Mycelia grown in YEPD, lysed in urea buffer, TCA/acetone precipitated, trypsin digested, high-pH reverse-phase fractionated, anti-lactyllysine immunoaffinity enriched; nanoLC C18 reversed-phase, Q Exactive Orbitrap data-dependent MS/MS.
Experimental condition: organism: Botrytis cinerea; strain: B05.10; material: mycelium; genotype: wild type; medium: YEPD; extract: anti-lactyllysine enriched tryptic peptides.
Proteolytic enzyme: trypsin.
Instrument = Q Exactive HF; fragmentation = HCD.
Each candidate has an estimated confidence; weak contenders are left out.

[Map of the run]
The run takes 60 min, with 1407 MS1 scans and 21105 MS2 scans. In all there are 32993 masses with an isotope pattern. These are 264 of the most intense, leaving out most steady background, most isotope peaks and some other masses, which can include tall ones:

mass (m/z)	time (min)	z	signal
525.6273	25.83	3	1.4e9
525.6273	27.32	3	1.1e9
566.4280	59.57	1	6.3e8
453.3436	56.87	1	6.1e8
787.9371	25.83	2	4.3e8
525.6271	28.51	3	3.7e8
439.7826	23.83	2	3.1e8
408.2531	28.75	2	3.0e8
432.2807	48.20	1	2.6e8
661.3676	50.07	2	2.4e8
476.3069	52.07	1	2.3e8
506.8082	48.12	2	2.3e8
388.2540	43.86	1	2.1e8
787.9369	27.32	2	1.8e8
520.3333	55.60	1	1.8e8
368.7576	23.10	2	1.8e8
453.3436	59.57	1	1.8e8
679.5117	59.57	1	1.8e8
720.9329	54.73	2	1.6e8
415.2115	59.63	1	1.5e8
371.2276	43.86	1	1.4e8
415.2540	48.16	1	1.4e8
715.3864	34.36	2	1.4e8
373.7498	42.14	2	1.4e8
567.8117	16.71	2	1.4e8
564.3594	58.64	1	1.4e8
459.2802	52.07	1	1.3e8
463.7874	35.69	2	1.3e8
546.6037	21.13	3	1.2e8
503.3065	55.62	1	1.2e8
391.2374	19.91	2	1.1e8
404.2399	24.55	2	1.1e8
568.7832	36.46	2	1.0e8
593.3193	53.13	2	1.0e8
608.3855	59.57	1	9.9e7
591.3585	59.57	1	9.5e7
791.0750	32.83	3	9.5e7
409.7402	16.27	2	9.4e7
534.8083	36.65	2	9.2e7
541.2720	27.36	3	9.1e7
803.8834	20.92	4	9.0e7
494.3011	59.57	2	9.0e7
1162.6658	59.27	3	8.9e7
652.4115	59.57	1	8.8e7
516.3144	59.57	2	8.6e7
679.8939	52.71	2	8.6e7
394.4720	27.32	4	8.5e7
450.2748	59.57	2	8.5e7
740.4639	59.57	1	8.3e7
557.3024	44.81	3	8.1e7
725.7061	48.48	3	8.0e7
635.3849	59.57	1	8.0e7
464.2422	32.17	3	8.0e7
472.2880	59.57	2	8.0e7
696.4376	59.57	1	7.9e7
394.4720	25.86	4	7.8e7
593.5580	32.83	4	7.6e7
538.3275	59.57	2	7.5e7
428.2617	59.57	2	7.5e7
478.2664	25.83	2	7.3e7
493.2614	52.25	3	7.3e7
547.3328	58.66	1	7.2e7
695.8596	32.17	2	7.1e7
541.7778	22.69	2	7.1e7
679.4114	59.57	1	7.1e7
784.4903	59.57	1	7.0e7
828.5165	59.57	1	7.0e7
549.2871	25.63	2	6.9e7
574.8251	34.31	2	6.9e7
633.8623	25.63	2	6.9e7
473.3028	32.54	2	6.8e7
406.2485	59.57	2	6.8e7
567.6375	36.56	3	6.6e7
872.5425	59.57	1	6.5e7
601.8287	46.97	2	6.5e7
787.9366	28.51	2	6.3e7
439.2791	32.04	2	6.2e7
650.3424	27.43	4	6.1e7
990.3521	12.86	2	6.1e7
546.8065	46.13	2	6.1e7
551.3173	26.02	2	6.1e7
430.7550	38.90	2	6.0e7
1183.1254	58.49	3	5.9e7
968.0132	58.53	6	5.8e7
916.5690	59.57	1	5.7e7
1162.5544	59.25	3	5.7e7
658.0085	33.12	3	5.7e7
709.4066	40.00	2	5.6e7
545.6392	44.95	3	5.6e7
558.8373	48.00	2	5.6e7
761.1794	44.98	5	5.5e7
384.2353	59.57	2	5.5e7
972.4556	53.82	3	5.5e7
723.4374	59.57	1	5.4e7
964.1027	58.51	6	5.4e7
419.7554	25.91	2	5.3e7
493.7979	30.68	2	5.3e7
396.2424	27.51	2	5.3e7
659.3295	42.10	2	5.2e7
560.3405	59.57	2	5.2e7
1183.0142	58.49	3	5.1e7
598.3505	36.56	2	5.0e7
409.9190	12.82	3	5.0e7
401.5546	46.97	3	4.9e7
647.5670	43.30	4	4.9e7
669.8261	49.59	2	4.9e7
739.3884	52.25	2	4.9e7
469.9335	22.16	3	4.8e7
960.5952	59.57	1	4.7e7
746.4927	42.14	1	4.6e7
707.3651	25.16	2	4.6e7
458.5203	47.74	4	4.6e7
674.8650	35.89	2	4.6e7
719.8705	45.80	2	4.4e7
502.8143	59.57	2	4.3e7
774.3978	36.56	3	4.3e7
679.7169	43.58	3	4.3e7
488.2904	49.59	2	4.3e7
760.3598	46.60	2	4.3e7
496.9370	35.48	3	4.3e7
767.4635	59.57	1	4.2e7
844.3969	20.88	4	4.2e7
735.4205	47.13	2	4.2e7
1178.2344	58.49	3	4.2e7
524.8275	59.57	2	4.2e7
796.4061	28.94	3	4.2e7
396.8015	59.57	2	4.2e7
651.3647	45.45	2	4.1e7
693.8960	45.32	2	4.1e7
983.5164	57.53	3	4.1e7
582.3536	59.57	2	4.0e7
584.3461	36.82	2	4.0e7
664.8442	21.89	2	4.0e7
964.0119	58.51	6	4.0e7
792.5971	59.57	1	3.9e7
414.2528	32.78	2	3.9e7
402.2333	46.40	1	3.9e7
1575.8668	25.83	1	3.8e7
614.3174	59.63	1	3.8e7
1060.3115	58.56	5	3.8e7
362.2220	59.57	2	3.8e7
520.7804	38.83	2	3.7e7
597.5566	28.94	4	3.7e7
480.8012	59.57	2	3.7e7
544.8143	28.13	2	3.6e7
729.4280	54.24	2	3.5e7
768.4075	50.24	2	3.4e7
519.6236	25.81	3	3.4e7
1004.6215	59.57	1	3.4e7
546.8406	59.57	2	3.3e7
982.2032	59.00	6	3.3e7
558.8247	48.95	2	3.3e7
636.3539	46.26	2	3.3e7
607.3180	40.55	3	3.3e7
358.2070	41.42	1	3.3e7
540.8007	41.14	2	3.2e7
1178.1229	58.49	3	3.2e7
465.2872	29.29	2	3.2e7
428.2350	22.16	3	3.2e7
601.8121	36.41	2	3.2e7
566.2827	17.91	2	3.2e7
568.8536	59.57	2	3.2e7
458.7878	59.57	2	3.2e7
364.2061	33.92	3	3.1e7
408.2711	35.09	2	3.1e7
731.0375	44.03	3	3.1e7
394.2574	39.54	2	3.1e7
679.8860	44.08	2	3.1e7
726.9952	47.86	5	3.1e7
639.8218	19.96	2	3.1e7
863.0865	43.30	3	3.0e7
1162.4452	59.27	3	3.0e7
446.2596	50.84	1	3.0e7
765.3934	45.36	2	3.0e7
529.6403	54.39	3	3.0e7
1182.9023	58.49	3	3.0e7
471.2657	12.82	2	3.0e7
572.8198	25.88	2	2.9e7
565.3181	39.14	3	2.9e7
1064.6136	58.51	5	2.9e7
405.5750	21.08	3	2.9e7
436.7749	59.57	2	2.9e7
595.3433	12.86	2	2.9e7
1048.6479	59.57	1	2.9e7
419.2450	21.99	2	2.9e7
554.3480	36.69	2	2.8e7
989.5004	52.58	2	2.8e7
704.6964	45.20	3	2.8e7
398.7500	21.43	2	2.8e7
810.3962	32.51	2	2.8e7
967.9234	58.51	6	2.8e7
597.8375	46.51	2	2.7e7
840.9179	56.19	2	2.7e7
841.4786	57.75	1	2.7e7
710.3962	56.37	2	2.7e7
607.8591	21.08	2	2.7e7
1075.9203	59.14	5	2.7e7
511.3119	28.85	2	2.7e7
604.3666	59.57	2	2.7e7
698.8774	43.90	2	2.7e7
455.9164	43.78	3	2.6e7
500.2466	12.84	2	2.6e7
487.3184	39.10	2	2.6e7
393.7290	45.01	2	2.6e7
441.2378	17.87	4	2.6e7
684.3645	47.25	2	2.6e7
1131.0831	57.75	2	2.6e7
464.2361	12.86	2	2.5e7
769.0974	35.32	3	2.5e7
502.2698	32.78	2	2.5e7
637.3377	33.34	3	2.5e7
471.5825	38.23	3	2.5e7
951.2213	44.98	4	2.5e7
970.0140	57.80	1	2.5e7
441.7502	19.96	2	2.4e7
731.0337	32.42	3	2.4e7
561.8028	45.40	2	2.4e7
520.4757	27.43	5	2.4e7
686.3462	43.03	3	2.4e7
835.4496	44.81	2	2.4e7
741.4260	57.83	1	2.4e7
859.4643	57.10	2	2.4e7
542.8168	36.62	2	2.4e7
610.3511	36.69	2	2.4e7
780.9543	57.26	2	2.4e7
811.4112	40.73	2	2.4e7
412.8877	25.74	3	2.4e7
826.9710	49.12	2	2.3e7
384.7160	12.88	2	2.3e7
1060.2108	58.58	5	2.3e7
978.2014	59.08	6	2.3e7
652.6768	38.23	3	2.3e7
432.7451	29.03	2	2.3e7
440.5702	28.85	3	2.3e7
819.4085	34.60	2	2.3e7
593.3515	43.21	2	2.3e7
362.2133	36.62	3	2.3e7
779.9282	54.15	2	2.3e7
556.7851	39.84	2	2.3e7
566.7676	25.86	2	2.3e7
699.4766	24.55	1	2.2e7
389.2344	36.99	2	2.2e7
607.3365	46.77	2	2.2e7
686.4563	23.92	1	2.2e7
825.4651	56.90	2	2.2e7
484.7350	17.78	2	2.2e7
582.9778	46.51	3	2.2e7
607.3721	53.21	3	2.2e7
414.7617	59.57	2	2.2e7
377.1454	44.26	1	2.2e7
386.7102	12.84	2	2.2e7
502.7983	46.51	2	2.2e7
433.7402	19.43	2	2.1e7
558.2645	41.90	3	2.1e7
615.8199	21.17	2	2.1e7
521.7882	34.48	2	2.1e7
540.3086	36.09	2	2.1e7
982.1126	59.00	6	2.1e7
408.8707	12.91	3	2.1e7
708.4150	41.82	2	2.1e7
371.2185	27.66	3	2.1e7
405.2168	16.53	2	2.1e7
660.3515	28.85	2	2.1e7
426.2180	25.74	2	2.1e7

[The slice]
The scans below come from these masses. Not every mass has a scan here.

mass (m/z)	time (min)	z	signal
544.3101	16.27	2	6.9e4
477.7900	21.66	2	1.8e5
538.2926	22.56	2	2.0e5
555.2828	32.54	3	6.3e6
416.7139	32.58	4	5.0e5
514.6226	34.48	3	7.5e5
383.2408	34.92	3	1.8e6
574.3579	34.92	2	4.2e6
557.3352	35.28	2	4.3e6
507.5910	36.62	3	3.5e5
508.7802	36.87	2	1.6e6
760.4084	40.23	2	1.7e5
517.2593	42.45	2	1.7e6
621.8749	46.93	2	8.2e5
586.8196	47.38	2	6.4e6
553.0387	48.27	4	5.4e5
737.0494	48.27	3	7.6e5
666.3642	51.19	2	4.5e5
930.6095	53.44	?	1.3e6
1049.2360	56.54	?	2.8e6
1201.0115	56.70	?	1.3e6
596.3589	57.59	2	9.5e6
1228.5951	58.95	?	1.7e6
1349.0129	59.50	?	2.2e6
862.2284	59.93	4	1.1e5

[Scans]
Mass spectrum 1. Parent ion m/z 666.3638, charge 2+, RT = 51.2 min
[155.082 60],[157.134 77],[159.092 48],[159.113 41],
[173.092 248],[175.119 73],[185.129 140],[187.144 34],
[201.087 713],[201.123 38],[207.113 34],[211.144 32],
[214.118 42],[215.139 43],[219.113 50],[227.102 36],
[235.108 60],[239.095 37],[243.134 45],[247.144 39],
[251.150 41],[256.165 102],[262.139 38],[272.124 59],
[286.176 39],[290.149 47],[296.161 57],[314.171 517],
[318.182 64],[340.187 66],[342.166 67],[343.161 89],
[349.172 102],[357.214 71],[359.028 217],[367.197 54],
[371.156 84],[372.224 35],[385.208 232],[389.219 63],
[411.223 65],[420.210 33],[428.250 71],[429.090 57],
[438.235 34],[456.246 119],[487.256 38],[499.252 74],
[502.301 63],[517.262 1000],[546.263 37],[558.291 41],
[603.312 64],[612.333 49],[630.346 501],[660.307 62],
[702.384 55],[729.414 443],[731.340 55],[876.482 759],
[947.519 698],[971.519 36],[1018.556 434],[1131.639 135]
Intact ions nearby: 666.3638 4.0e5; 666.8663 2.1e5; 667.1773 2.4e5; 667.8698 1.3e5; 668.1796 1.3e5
What it could be:
- AELAAFVLPASDK (0.99)
Peaks accounted for: [(157.13, "int LA-CO"), (173.09, "a2"), (185.13, "int LA"), (201.09, "b2"), (211.14, "int LP"), (215.14, "int EL-CO"), (219.11, "int AF"), (243.13, "int EL"), (247.14, "int FV"), (256.17, "int LAA"), (262.14, "y2"), (286.18, "a3"), (290.15, "int AAF"), (296.16, "b3-H2O"), (314.17, "b3"), (318.18, "int AFV"), (349.17, "y3"), (357.21, "a4"), (367.20, "b4-H2O"), (371.16, "int PASD"), (385.21, "b4"), (389.22, "int AAFV"), (420.21, "y4"), (428.25, "a5"), (438.24, "b5-H2O"), (456.25, "b5"), (499.25, "y5-H2O"), (517.26, "y5"), (603.31, "b6"), (612.33, "y6-H2O"), (630.35, "y6"), (702.38, "b7"), (729.41, "y7"), (876.48, "y8"), (947.52, "y9"), (1018.56, "y10"), (1131.64, "y11")]

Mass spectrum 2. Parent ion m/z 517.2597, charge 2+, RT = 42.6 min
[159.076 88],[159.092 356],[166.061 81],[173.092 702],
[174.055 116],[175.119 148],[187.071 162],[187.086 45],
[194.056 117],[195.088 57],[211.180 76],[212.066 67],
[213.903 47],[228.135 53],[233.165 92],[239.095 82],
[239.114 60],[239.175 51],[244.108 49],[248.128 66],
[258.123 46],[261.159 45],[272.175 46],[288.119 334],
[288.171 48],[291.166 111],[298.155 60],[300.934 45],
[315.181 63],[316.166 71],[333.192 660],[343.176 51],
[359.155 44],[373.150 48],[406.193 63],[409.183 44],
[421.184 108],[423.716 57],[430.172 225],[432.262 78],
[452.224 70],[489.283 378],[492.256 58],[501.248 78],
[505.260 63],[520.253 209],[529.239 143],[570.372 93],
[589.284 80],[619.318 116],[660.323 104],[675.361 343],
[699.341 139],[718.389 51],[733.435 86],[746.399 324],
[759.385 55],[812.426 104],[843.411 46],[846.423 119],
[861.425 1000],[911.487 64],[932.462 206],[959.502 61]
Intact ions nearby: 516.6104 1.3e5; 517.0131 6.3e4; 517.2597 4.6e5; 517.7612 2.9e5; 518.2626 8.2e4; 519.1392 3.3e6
What it could be:
- TADAWGVWK (0.99)
Peaks accounted for: [(159.08, "int AD-CO"), (159.09, "immonium W"), (173.09, "b2"), (187.07, "int AD"), (244.11, "int WG"), (258.12, "int AW"), (288.12, "b3"), (315.18, "y2-H2O"), (316.17, "y2-NH3"), (333.19, "y2"), (343.18, "int WGV"), (359.16, "b4"), (373.15, "int DAW"), (430.17, "int DAWG"), (432.26, "y3"), (489.28, "y4"), (675.36, "y5"), (746.40, "y6"), (843.41, "y7-H2O"), (861.43, "y7"), (932.46, "y8")]

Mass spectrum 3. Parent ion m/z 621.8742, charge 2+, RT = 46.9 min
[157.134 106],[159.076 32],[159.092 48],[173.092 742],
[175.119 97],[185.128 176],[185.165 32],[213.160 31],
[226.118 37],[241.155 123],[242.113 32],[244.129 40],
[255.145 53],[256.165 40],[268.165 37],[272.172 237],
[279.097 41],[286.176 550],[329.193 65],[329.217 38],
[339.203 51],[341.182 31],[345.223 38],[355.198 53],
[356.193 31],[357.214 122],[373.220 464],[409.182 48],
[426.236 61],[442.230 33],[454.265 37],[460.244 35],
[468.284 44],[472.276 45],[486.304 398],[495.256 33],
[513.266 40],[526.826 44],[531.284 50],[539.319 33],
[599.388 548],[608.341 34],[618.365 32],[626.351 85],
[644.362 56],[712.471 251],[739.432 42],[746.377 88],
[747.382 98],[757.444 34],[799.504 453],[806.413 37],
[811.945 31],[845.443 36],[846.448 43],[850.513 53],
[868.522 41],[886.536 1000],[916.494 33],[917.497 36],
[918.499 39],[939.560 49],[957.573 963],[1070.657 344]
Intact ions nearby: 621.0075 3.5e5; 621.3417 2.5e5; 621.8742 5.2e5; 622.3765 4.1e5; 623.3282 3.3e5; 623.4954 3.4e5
What it could be:
- TALASSLLITPR (0.99)
Peaks accounted for: [(157.13, "int AL-CO"), (159.08, "int AS"), (173.09, "b2"), (175.12, "y1"), (185.13, "int AL"), (255.15, "y2-NH3"), (256.17, "int ALA"), (268.17, "b3-H2O"), (272.17, "y2"), (286.18, "b3"), (329.22, "a4"), (339.20, "b4-H2O"), (356.19, "y3-NH3"), (357.21, "b4"), (373.22, "y3"), (426.24, "b5-H2O"), (486.30, "y4"), (513.27, "b6-H2O"), (526.83, "y10-H2O++"), (599.39, "y5"), (626.35, "b7-H2O"), (644.36, "b7"), (712.47, "y6"), (739.43, "b8-H2O"), (757.44, "b8"), (799.50, "y7"), (868.52, "y8-H2O"), (886.54, "y8"), (939.56, "y9-H2O"), (957.57, "y9"), (1070.66, "y10")]

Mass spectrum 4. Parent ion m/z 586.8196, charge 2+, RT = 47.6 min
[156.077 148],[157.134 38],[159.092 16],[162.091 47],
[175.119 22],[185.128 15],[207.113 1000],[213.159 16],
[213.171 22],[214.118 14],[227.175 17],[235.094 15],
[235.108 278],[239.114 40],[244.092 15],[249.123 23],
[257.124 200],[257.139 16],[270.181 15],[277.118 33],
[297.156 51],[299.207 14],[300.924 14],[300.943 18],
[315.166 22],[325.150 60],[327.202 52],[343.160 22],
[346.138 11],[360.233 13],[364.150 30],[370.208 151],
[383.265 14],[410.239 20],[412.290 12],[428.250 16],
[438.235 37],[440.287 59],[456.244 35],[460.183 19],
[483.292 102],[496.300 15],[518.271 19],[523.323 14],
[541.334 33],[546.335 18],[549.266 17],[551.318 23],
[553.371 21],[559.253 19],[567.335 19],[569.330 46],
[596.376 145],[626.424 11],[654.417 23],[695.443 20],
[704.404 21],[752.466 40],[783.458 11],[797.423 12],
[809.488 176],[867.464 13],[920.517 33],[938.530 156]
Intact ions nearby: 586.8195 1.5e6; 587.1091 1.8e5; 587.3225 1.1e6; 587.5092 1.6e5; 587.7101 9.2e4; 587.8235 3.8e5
What it could be:
- SFEGGVIIITH (0.99)
Peaks accounted for: [(156.08, "y1"), (207.11, "a2"), (213.16, "int VI"), (214.12, "int GGV"), (227.18, "int II"), (235.11, "b2"), (239.11, "y2-H2O"), (244.09, "int EGG"), (249.12, "int FE-CO"), (257.12, "y2"), (270.18, "int GVI"), (277.12, "int FE"), (327.20, "int GGVI"), (343.16, "int EGGV"), (346.14, "b3-H2O"), (364.15, "b3"), (370.21, "y3"), (383.27, "int GVII"), (460.18, "b5-H2O"), (483.29, "y4"), (559.25, "b6-H2O"), (596.38, "y5"), (695.44, "y6"), (752.47, "y7"), (809.49, "y8"), (920.52, "y9-H2O"), (938.53, "y9")]

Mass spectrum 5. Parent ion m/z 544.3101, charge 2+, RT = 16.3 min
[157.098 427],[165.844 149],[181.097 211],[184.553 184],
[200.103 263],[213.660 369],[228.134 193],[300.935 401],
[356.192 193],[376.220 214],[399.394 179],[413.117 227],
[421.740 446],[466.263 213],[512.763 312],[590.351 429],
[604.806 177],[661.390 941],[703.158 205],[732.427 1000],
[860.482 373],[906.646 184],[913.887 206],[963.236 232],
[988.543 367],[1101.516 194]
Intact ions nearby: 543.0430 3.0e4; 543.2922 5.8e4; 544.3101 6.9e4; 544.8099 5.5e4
What it could be:
- VGAQAAK(+86.04)SAAK (0.90)
Peaks accounted for: [(157.10, "b2"), (200.10, "int AQ"), (228.13, "b3"), (356.19, "b4"), (376.22, "y4"), (421.74, "y8-H2O++"), (466.26, "y9++"), (590.35, "y5"), (661.39, "y6"), (732.43, "y7"), (860.48, "y8"), (988.54, "y10")]

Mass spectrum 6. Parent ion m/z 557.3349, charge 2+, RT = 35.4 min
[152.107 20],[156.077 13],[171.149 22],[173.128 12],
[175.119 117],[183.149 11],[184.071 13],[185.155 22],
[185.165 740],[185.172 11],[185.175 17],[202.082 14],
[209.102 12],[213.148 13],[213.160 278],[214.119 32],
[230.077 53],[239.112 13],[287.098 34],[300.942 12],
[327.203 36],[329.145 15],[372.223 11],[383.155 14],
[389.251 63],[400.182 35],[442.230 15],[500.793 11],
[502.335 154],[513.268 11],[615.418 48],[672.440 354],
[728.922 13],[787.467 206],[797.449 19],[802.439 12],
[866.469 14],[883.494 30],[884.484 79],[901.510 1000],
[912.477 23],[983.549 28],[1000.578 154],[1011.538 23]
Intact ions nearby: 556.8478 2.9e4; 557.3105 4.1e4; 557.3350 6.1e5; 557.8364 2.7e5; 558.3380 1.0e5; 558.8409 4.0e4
What it could be:
- IVNDGLLK(+86.04)R (0.90)
Peaks accounted for: [(175.12, "y1"), (185.17, "a2"), (202.08, "int ND-CO"), (213.16, "b2"), (214.12, "int VN"), (230.08, "int ND"), (287.10, "int NDG"), (327.20, "b3"), (329.15, "int VND"), (372.22, "y2-NH3"), (389.25, "y2"), (400.18, "int NDGL"), (442.23, "b4"), (500.79, "y8++"), (502.34, "y3"), (615.42, "y4"), (672.44, "y5"), (787.47, "y6"), (883.49, "y7-H2O"), (884.48, "y7-NH3"), (901.51, "y7"), (983.55, "y8-NH3"), (1000.58, "y8")]

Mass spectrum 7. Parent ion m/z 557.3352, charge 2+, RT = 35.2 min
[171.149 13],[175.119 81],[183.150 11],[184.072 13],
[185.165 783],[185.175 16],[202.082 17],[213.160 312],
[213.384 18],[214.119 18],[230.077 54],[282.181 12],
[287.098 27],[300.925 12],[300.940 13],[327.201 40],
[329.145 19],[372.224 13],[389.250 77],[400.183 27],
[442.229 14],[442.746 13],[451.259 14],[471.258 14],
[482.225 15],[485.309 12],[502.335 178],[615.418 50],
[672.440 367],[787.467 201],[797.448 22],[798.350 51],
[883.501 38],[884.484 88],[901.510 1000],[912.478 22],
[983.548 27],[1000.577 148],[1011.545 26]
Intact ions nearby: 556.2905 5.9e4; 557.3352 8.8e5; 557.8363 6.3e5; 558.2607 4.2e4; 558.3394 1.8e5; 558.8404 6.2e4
The same precursor as scan 6 and at about the same time. The peaks in common include that scan's y1, y2, y3, y4, y5, y6, y7 and y8.
What it could be:
- IVNDGLLK(+86.04)R (0.90)
Peaks accounted for: [(175.12, "y1"), (185.17, "a2"), (202.08, "int ND-CO"), (213.16, "b2"), (214.12, "int VN"), (230.08, "int ND"), (287.10, "int NDG"), (327.20, "b3"), (329.15, "int VND"), (372.22, "y2-NH3"), (389.25, "y2"), (400.18, "int NDGL"), (442.23, "b4"), (442.75, "y7-NH3++"), (451.26, "y7++"), (482.23, "b5-NH3"), (485.31, "y3-NH3"), (502.34, "y3"), (615.42, "y4"), (672.44, "y5"), (787.47, "y6"), (883.50, "y7-H2O"), (884.48, "y7-NH3"), (901.51, "y7"), (983.55, "y8-NH3"), (1000.58, "y8")]

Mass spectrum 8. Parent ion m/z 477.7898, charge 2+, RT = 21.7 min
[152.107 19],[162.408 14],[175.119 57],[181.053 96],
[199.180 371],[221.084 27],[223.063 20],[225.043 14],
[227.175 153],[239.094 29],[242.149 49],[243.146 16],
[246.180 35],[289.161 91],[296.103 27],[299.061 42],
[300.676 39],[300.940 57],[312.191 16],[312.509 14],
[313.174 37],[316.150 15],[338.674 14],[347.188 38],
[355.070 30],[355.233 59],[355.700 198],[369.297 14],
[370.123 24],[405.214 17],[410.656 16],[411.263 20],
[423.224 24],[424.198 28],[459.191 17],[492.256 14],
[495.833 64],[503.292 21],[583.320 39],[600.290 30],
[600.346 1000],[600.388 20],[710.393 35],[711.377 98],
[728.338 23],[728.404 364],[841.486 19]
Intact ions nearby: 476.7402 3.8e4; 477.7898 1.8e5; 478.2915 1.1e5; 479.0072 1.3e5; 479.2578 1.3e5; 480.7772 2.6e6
What it could be:
- LLQPK(+86.04)NR (0.90)
Peaks accounted for: [(175.12, "y1"), (199.18, "a2"), (227.18, "b2"), (242.15, "int LQ"), (289.16, "y2"), (300.68, "y4++"), (312.19, "int PK(+86.04)"), (355.23, "b3"), (503.29, "y3"), (583.32, "y4-NH3"), (600.35, "y4"), (711.38, "y5-NH3"), (728.40, "y5"), (841.49, "y6")]

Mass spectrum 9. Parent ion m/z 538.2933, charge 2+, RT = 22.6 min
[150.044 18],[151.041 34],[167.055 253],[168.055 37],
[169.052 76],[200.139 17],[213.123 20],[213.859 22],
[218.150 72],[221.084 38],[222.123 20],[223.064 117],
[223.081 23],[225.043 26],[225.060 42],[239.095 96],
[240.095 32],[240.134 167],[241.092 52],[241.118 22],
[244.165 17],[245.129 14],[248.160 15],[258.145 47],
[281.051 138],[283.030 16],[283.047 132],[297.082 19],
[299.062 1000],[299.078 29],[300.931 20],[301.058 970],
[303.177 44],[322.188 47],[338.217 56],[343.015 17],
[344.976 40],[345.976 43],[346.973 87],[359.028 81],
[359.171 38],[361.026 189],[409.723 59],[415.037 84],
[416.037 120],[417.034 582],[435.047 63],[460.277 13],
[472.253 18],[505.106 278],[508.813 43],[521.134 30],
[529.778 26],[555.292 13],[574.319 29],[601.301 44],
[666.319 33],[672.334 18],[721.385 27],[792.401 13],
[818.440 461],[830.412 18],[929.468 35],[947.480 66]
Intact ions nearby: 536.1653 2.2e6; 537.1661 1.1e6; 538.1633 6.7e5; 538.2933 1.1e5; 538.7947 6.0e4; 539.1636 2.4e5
What it could be:
- KEPFNLEAK (0.98)
Peaks accounted for: [(200.14, "y2-H2O"), (218.15, "y2"), (240.13, "b2-H2O"), (241.12, "b2-NH3"), (258.15, "b2"), (409.72, "y7++"), (460.28, "y4"), (529.78, "parent-NH3++"), (574.32, "y5"), (721.39, "y6"), (818.44, "y7"), (929.47, "b8"), (947.48, "y8")]

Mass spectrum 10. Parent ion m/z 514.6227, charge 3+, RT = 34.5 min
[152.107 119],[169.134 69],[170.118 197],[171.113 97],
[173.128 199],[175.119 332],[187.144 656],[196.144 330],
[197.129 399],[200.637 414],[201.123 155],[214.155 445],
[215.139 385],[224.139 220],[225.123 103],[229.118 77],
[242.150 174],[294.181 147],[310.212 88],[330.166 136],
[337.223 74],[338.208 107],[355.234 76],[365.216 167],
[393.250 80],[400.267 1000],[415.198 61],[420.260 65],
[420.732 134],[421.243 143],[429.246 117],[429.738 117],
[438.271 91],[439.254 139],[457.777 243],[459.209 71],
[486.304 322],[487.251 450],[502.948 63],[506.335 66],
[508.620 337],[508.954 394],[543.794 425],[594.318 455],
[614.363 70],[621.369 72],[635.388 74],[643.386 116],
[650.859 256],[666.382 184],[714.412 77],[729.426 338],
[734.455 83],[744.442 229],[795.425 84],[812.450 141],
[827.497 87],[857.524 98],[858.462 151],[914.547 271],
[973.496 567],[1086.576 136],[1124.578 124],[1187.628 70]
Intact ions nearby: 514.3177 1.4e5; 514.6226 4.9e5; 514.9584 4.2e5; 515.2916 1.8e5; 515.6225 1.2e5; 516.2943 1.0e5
What it could be:
- QLLTLDEK(+86.04)DPKR (0.75)
- QLLTLDEKDPK(+86.04)R (0.05)
Localization is not certain.
Peaks accounted for (top candidate): [(175.12, "y1"), (187.14, "int LT-CO"), (197.13, "int LT-H2O"), (200.64, "y3++"), (201.12, "int LD-CO"), (214.16, "a2"), (215.14, "int LT"), (224.14, "b2-H2O"), (225.12, "b2-NH3"), (229.12, "int LD"), (242.15, "b2"), (330.17, "int K(+86.04)D"), (337.22, "b3-H2O"), (338.21, "b3-NH3"), (355.23, "b3"), (365.22, "y5++"), (400.27, "y3"), (420.73, "y6-H2O++"), (429.74, "y6++"), (438.27, "b4-H2O"), (439.25, "b4-NH3"), (459.21, "int DEK(+86.04)"), (487.25, "y7++"), (508.62, "parent-H2O+++"), (508.95, "parent-H2O+++ isotope"), (543.79, "y8++"), (594.32, "y9++"), (650.86, "y10++"), (666.38, "b6-H2O"), (729.43, "y5"), (795.43, "b7-H2O"), (858.46, "y6"), (973.50, "y7"), (1086.58, "y8"), (1124.58, "b9-H2O"), (1187.63, "y9")]

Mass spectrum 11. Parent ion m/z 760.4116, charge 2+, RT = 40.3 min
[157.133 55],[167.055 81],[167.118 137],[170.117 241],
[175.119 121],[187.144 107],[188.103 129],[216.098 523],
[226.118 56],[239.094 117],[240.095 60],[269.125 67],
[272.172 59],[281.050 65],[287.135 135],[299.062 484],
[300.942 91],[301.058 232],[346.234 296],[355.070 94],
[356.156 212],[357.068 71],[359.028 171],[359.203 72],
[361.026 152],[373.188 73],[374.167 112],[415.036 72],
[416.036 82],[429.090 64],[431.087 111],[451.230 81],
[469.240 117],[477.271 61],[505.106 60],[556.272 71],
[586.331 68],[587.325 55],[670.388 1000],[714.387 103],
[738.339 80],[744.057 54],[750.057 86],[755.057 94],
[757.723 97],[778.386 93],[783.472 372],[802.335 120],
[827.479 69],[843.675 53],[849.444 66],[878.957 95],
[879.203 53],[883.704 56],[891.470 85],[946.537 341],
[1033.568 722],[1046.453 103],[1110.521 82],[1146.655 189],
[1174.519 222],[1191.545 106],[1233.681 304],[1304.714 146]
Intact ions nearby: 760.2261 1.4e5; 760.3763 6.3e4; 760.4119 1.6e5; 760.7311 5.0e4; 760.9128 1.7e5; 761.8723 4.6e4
What it could be:
- NTASLSYLPK(+86.04)SPR (0.90)
Peaks accounted for: [(175.12, "y1"), (188.10, "a2"), (216.10, "b2"), (269.13, "b3-H2O"), (272.17, "y2"), (287.14, "b3"), (356.16, "b4-H2O"), (359.20, "y3"), (374.17, "b4"), (469.24, "b5-H2O"), (477.27, "int LSYL"), (556.27, "b6-H2O"), (670.39, "y5"), (783.47, "y6"), (946.54, "y7"), (1033.57, "y8"), (1146.66, "y9"), (1233.68, "y10"), (1304.71, "y11")]

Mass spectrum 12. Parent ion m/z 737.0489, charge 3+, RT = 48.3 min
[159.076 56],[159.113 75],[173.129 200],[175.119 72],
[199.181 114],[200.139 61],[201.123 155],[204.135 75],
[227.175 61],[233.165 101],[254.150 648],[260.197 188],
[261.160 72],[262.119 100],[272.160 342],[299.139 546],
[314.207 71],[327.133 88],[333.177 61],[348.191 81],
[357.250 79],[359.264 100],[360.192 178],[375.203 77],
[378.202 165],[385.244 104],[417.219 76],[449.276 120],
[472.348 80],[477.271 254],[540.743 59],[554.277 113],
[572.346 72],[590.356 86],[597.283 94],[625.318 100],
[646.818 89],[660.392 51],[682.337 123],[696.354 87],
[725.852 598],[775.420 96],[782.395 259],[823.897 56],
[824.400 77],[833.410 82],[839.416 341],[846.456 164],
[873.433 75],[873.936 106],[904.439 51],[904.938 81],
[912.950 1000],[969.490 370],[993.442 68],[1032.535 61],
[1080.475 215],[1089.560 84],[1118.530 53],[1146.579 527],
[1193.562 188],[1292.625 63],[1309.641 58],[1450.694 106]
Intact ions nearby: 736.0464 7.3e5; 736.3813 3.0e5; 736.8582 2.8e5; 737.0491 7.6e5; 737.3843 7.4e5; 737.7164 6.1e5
What it could be:
- ASIIFNISAVLSC(+57.02)HAAHQNR (0.99)
Peaks accounted for: [(159.08, "b2"), (173.13, "int SI-CO"), (175.12, "y1"), (199.18, "int II-CO"), (201.12, "int SI"), (227.18, "int II"), (233.17, "int IF-CO"), (254.15, "b3-H2O"), (261.16, "int IF"), (262.12, "int FN"), (272.16, "b3"), (314.21, "int SII"), (357.25, "a4"), (375.20, "int IFN"), (385.24, "b4"), (417.22, "y3"), (540.74, "y9++"), (554.28, "y4"), (597.28, "y10++"), (625.32, "y5"), (646.82, "y11++"), (682.34, "y12++"), (696.35, "y6"), (725.85, "y13++"), (782.40, "y14++"), (833.41, "y7"), (839.42, "y15++"), (904.44, "y16-NH3++"), (904.94, "y16-NH3++ isotope"), (912.95, "y16++"), (969.49, "y17++"), (993.44, "y8"), (1080.48, "y9"), (1193.56, "y10"), (1292.63, "y11"), (1450.69, "y13")]

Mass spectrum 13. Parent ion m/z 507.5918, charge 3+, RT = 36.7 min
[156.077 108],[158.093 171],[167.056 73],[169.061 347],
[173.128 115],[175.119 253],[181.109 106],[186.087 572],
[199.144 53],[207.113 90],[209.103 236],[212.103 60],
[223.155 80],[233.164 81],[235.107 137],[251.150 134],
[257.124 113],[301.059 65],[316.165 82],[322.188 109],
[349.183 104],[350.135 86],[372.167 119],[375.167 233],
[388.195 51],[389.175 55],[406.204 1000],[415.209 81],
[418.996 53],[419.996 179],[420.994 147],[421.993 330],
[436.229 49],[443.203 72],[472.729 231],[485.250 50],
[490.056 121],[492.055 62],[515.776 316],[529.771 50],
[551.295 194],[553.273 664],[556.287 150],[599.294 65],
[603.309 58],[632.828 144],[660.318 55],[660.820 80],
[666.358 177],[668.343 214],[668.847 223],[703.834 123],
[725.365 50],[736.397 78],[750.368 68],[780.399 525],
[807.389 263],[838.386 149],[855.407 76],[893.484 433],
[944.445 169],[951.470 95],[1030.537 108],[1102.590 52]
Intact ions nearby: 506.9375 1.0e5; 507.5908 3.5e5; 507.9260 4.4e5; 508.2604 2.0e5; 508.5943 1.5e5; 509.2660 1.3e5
What it could be:
- ANAYAHLNLFGSSR (0.99)
Peaks accounted for: [(158.09, "a2"), (169.06, "b2-NH3"), (175.12, "y1"), (181.11, "int AH-CO"), (186.09, "b2"), (207.11, "int AY-CO"), (209.10, "int AH"), (223.16, "int HL-CO"), (235.11, "int AY"), (251.15, "int HL"), (257.12, "b3"), (322.19, "int AHL"), (349.18, "y3"), (372.17, "int YAH"), (388.20, "y4-H2O"), (389.18, "y4-NH3"), (406.20, "y4"), (436.23, "int AHLN"), (443.20, "int AYAH"), (485.25, "int YAHL"), (515.78, "y9++"), (551.30, "y10++"), (553.27, "y5"), (632.83, "y11++"), (666.36, "y6"), (668.34, "y12++"), (668.85, "y12++ isotope"), (725.37, "y13++"), (780.40, "y7"), (838.39, "b8-NH3"), (855.41, "b8"), (893.48, "y8"), (951.47, "b9-NH3"), (1030.54, "y9")]

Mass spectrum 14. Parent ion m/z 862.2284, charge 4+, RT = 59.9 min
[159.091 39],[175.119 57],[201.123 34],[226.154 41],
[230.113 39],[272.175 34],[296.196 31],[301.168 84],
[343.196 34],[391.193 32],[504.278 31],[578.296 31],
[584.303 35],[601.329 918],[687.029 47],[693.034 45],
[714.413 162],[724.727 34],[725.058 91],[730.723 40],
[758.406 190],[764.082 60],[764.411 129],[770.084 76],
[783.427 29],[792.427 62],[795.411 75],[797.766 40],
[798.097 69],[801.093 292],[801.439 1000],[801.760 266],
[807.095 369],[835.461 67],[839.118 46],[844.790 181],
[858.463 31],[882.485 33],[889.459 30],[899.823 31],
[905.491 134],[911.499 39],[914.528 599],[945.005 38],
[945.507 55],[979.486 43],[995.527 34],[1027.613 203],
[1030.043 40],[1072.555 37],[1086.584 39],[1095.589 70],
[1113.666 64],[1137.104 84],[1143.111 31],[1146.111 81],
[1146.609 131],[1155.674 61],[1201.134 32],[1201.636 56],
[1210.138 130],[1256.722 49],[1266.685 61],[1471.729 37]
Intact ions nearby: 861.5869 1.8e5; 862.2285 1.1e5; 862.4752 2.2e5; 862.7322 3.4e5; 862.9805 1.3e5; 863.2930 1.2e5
What it could be:
- KPSYFATPSPQLIHALHTSLTQILSIPLSER (0.99)
Peaks accounted for: [(175.12, "y1"), (201.12, "int SL"), (226.15, "b2"), (230.11, "b4-NH3++"), (301.17, "y5++"), (343.20, "int LTQ"), (391.19, "y3"), (504.28, "y4"), (584.30, "y5-NH3"), (601.33, "y5"), (693.03, "b19+++"), (714.41, "y6"), (730.72, "b20+++"), (764.41, "b21+++"), (783.43, "y7-H2O"), (801.44, "y7"), (807.10, "b22+++"), (844.79, "b23+++"), (882.49, "b24+++"), (911.50, "b25+++"), (914.53, "y8"), (945.01, "b17++"), (945.51, "b17++ isotope"), (979.49, "b9"), (995.53, "b18++"), (1027.61, "y9"), (1030.04, "b19-H2O++"), (1086.58, "b20-H2O++"), (1095.59, "b20++"), (1137.10, "b21-H2O++"), (1146.11, "b21++"), (1146.61, "b21++ isotope"), (1155.67, "y10"), (1201.13, "b22-H2O++"), (1201.64, "b22-NH3++"), (1210.14, "b22++"), (1256.72, "y11"), (1266.69, "b23++")]

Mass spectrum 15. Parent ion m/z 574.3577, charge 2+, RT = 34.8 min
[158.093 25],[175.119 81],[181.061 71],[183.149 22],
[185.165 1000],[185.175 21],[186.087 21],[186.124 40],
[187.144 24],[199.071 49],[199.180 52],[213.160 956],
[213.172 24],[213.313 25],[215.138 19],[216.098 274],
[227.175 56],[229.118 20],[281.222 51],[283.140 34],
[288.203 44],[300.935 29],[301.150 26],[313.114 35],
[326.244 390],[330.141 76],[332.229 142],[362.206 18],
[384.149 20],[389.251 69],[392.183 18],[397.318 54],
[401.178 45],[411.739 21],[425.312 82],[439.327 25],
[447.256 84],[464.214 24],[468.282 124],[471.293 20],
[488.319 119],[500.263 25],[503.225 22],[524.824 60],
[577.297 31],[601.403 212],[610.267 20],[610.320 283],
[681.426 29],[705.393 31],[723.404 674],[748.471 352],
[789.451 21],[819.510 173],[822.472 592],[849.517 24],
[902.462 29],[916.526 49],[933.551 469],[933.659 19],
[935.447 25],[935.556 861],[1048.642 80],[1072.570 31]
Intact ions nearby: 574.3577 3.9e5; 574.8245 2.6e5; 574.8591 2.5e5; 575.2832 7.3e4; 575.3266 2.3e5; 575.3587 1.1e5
What it could be:
- VLLVLYDGKK (0.99)
Peaks accounted for: [(185.17, "a2"), (186.12, "int GK"), (199.18, "int LL-CO"), (213.16, "b2"), (227.18, "int LL"), (301.15, "int DGK"), (326.24, "b3"), (332.23, "y3"), (362.21, "y6++"), (392.18, "int LYD"), (397.32, "a4"), (411.74, "y7++"), (425.31, "b4"), (439.33, "int LLVL"), (447.26, "y4"), (464.21, "int YDGK"), (468.28, "y8++"), (524.82, "y9++"), (610.32, "y5"), (705.39, "y6-H2O"), (723.40, "y6"), (822.47, "y7"), (935.56, "y8"), (1048.64, "y9")]

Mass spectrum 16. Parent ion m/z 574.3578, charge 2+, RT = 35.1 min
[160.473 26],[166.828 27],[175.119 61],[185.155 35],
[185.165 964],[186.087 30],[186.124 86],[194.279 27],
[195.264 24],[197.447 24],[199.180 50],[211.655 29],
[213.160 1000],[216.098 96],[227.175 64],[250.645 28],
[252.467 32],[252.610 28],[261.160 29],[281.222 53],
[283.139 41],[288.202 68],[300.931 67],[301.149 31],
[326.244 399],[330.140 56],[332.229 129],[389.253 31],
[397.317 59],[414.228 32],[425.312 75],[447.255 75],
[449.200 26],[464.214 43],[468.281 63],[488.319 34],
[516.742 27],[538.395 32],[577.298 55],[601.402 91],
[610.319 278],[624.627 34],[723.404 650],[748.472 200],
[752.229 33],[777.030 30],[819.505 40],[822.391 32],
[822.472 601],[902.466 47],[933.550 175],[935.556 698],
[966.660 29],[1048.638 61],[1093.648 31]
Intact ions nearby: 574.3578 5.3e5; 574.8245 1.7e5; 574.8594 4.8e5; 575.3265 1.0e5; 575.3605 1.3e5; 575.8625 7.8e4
Same precursor as scan 15 and at about the same time. Shared peaks include scan 15's y3, y4, y5, y6, y7, y8, y8++ and y9.
What it could be:
- VLLVLYDGKK (0.99)
Peaks accounted for: [(185.17, "a2"), (186.12, "int GK"), (199.18, "int LL-CO"), (213.16, "b2"), (227.18, "int LL"), (301.15, "int DGK"), (326.24, "b3"), (332.23, "y3"), (397.32, "a4"), (425.31, "b4"), (447.26, "y4"), (449.20, "int LYDG"), (464.21, "int YDGK"), (468.28, "y8++"), (538.40, "b5"), (610.32, "y5"), (723.40, "y6"), (822.47, "y7"), (935.56, "y8"), (1048.64, "y9")]

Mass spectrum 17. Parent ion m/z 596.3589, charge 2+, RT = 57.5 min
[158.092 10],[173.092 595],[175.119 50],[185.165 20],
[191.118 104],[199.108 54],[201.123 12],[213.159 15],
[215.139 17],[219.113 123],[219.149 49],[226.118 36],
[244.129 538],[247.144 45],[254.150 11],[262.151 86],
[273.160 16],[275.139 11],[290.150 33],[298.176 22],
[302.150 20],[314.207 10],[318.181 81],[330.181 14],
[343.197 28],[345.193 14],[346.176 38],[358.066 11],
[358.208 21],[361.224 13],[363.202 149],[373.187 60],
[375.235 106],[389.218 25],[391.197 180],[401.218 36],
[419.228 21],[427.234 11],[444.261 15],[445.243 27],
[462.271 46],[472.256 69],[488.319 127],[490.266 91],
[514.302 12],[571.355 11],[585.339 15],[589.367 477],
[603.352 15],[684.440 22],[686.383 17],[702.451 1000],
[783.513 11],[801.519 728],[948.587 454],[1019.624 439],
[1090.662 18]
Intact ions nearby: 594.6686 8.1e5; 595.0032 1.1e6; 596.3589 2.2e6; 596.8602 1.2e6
What it could be:
- TAAFVITILSR (0.99)
Peaks accounted for: [(158.09, "y1-NH3"), (173.09, "b2"), (175.12, "y1"), (185.17, "int VI-CO"), (191.12, "int AF-CO"), (201.12, "int LS"), (213.16, "int VI"), (215.14, "int IT"), (219.11, "int AF"), (219.15, "int FV-CO"), (226.12, "b3-H2O"), (244.13, "b3"), (247.14, "int FV"), (262.15, "y2"), (290.15, "int AAF"), (314.21, "int VIT"), (318.18, "int AFV"), (358.21, "y3-NH3"), (363.20, "a4"), (373.19, "b4-H2O"), (375.24, "y3"), (389.22, "int AAFV"), (391.20, "b4"), (462.27, "a5"), (472.26, "b5-H2O"), (488.32, "y4"), (490.27, "b5"), (571.36, "y5-H2O"), (585.34, "b6-H2O"), (589.37, "y5"), (603.35, "b6"), (684.44, "y6-H2O"), (686.38, "b7-H2O"), (702.45, "y6"), (783.51, "y7-H2O"), (801.52, "y7"), (948.59, "y8"), (1019.62, "y9"), (1090.66, "y10")]

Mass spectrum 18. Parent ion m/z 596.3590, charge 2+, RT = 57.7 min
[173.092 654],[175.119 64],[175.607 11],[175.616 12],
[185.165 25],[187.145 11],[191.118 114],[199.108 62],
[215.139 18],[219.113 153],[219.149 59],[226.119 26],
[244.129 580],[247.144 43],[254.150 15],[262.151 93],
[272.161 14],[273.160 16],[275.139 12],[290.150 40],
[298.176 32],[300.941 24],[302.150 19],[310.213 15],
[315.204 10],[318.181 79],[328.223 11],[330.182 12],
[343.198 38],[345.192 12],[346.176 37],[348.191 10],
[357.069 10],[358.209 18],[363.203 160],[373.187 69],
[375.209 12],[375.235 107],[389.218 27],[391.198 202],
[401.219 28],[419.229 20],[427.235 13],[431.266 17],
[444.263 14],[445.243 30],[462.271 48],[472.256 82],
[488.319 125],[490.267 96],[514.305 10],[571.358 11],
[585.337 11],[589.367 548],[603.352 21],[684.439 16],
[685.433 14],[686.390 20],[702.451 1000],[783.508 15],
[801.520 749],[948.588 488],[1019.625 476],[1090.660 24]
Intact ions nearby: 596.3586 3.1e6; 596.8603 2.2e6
The same precursor as scan 17 and at about the same time. The peaks in common include that scan's y3, y4, y5, y6, y7, y8, y9 and y10.
What it could be:
- TAAFVITILSR (0.99)
Peaks accounted for: [(173.09, "b2"), (175.12, "y1"), (187.15, "int IT-CO"), (191.12, "int AF-CO"), (215.14, "int IT"), (219.11, "int AF"), (219.15, "int FV-CO"), (226.12, "b3-H2O"), (244.13, "b3"), (247.14, "int FV"), (262.15, "y2"), (290.15, "int AAF"), (310.21, "int ITI-H2O"), (318.18, "int AFV"), (328.22, "int ITI"), (358.21, "y3-NH3"), (363.20, "a4"), (373.19, "b4-H2O"), (375.24, "y3"), (389.22, "int AAFV"), (391.20, "b4"), (431.27, "int AFVI"), (462.27, "a5"), (472.26, "b5-H2O"), (488.32, "y4"), (490.27, "b5"), (571.36, "y5-H2O"), (585.34, "b6-H2O"), (589.37, "y5"), (603.35, "b6"), (684.44, "y6-H2O"), (686.39, "b7-H2O"), (702.45, "y6"), (783.51, "y7-H2O"), (801.52, "y7"), (948.59, "y8"), (1019.63, "y9"), (1090.66, "y10")]

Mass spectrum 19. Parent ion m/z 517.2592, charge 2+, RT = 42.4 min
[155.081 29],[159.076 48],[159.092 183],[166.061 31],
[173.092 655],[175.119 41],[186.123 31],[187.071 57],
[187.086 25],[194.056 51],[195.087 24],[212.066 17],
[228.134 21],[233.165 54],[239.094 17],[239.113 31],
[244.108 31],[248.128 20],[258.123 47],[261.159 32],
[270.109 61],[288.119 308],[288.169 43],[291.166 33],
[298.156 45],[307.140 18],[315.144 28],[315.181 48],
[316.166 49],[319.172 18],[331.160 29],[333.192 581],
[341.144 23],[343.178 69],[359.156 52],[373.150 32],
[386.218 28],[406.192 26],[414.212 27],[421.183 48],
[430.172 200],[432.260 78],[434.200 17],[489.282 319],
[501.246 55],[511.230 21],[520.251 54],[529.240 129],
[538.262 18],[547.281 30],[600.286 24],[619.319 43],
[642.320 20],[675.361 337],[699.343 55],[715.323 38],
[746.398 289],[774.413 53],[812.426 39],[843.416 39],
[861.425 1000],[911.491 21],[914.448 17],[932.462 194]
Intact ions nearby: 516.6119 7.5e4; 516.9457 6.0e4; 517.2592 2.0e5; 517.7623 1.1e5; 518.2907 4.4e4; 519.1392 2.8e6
The same precursor as scan 2 and at about the same time. Recurring here: that scan's b4, y2, y3, y4, y5, y6, y7 and y8.
What it could be:
- TADAWGVWK (0.99)
Peaks accounted for: [(155.08, "b2-H2O"), (159.08, "int AD-CO"), (159.09, "immonium W"), (173.09, "b2"), (187.07, "int AD"), (244.11, "int WG"), (258.12, "int AW"), (270.11, "b3-H2O"), (288.12, "b3"), (315.14, "int AWG"), (315.18, "y2-H2O"), (316.17, "y2-NH3"), (331.16, "a4"), (333.19, "y2"), (341.14, "b4-H2O"), (343.18, "int WGV"), (359.16, "b4"), (373.15, "int DAW"), (414.21, "int AWGV"), (430.17, "int DAWG"), (432.26, "y3"), (489.28, "y4"), (675.36, "y5"), (746.40, "y6"), (843.42, "y7-H2O"), (861.43, "y7"), (914.45, "y8-H2O"), (932.46, "y8")]

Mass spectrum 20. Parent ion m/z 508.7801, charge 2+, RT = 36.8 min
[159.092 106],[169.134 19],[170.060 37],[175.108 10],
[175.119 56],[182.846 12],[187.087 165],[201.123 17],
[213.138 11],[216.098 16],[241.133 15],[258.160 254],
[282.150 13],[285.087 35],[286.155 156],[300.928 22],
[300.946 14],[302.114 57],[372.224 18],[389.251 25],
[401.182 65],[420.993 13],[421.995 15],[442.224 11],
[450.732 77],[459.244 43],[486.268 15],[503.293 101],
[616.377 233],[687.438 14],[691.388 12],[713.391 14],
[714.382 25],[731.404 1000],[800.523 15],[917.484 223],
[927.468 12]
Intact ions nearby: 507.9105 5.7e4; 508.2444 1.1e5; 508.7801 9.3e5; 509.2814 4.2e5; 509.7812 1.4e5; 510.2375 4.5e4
What it could be:
- VWDLNK(+86.04)R (0.90)
Peaks accounted for: [(159.09, "immonium W"), (175.12, "y1"), (258.16, "a2"), (286.16, "b2"), (302.11, "int WD"), (372.22, "y2-NH3"), (389.25, "y2"), (401.18, "b3"), (450.73, "y6-NH3++"), (459.24, "y6++"), (486.27, "y3-NH3"), (503.29, "y3"), (616.38, "y4"), (713.39, "y5-H2O"), (714.38, "y5-NH3"), (731.40, "y5"), (917.48, "y6")]

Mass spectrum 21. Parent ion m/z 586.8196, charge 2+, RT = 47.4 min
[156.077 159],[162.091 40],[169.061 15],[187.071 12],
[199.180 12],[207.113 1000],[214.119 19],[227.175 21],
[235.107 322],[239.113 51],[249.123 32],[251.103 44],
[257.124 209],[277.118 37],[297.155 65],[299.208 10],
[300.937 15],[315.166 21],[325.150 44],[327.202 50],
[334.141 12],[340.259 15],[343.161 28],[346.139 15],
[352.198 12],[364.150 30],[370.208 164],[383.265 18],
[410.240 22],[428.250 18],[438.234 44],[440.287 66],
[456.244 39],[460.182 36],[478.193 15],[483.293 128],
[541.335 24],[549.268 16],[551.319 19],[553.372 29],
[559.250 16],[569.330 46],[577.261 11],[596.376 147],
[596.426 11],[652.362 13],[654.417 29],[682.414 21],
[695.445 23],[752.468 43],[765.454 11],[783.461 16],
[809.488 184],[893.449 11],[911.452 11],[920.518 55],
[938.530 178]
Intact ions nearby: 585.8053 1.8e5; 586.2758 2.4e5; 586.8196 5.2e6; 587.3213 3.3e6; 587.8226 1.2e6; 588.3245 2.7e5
The same precursor as scan 4 and at about the same time. Shared peaks include that scan's y2, y3, y4, y5, y6, y7, y8 and y9.
What it could be:
- SFEGGVIIITH (0.99)
Peaks accounted for: [(156.08, "y1"), (169.06, "int EG-H2O"), (187.07, "int EG"), (199.18, "int II-CO"), (207.11, "a2"), (214.12, "int GGV"), (227.18, "int II"), (235.11, "b2"), (239.11, "y2-H2O"), (249.12, "int FE-CO"), (257.12, "y2"), (277.12, "int FE"), (327.20, "int GGVI"), (334.14, "int FEG"), (340.26, "int III"), (343.16, "int EGGV"), (346.14, "b3-H2O"), (352.20, "y3-H2O"), (364.15, "b3"), (370.21, "y3"), (383.27, "int GVII"), (460.18, "b5-H2O"), (478.19, "b5"), (483.29, "y4"), (549.27, "a6"), (559.25, "b6-H2O"), (577.26, "b6"), (596.38, "y5"), (695.45, "y6"), (752.47, "y7"), (809.49, "y8"), (920.52, "y9-H2O"), (938.53, "y9")]

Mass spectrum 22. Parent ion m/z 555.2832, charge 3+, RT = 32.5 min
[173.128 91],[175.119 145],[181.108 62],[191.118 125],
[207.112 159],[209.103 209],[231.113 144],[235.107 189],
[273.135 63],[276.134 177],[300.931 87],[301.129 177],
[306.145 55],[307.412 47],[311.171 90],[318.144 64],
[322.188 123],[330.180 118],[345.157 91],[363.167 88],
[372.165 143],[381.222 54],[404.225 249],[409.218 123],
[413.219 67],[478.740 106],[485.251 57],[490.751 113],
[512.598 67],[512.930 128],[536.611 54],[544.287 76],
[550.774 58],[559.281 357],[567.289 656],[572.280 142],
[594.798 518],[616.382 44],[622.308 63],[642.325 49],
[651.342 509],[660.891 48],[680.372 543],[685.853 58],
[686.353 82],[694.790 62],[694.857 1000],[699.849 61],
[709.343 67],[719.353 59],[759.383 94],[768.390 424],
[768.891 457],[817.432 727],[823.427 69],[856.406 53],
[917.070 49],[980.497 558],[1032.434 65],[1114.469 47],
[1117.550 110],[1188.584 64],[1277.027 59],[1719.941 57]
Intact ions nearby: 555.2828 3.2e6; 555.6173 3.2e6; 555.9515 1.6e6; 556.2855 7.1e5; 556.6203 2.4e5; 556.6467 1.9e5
What it could be:
- GAFSLAHYHLYTQR (0.99)
Peaks accounted for: [(175.12, "y1"), (181.11, "int AH-CO"), (207.11, "int FS-CO"), (209.10, "int AH"), (235.11, "int FS"), (273.14, "int HY-CO"), (276.13, "b3"), (301.13, "int HY"), (306.15, "int AFS"), (322.19, "int LAH"), (345.16, "b4-H2O"), (363.17, "b4"), (372.17, "int AHY"), (404.23, "y3"), (409.22, "y6++"), (485.25, "int LAHY"), (490.75, "y7++"), (512.60, "y12+++"), (559.28, "y8++"), (567.29, "y4"), (594.80, "y9++"), (651.34, "y10++"), (680.37, "y5"), (685.85, "y11-H2O++"), (686.35, "y11-H2O++ isotope"), (694.86, "y11++"), (759.38, "y12-H2O++"), (768.39, "y12++"), (768.89, "y12++ isotope"), (817.43, "y6"), (980.50, "y7"), (1117.55, "y8"), (1188.58, "y9")]

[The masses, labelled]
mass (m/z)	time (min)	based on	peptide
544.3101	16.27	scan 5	VGAQAAK(+86.04)SAAK
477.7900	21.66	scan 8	LLQPK(+86.04)NR
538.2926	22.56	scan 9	KEPFNLEAK
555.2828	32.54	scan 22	GAFSLAHYHLYTQR
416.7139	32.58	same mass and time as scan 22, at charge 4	GAFSLAHYHLYTQR
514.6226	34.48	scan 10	QLLTLDEK(+86.04)DPKR (site uncertain)
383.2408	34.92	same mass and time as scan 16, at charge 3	VLLVLYDGKK
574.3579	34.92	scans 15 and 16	VLLVLYDGKK
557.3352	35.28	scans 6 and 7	IVNDGLLK(+86.04)R
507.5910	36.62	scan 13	ANAYAHLNLFGSSR
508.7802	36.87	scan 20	VWDLNK(+86.04)R
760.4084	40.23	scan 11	NTASLSYLPK(+86.04)SPR
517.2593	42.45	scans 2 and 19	TADAWGVWK
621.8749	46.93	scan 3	TALASSLLITPR
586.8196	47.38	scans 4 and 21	SFEGGVIIITH
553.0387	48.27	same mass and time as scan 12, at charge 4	ASIIFNISAVLSC(+57.02)HAAHQNR
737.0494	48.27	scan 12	ASIIFNISAVLSC(+57.02)HAAHQNR
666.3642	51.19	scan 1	AELAAFVLPASDK
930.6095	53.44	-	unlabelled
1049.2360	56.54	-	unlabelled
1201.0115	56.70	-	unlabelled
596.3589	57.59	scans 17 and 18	TAAFVITILSR
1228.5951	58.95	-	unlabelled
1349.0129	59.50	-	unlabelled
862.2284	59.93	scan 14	KPSYFATPSPQLIHALHTSLTQILSIPLSER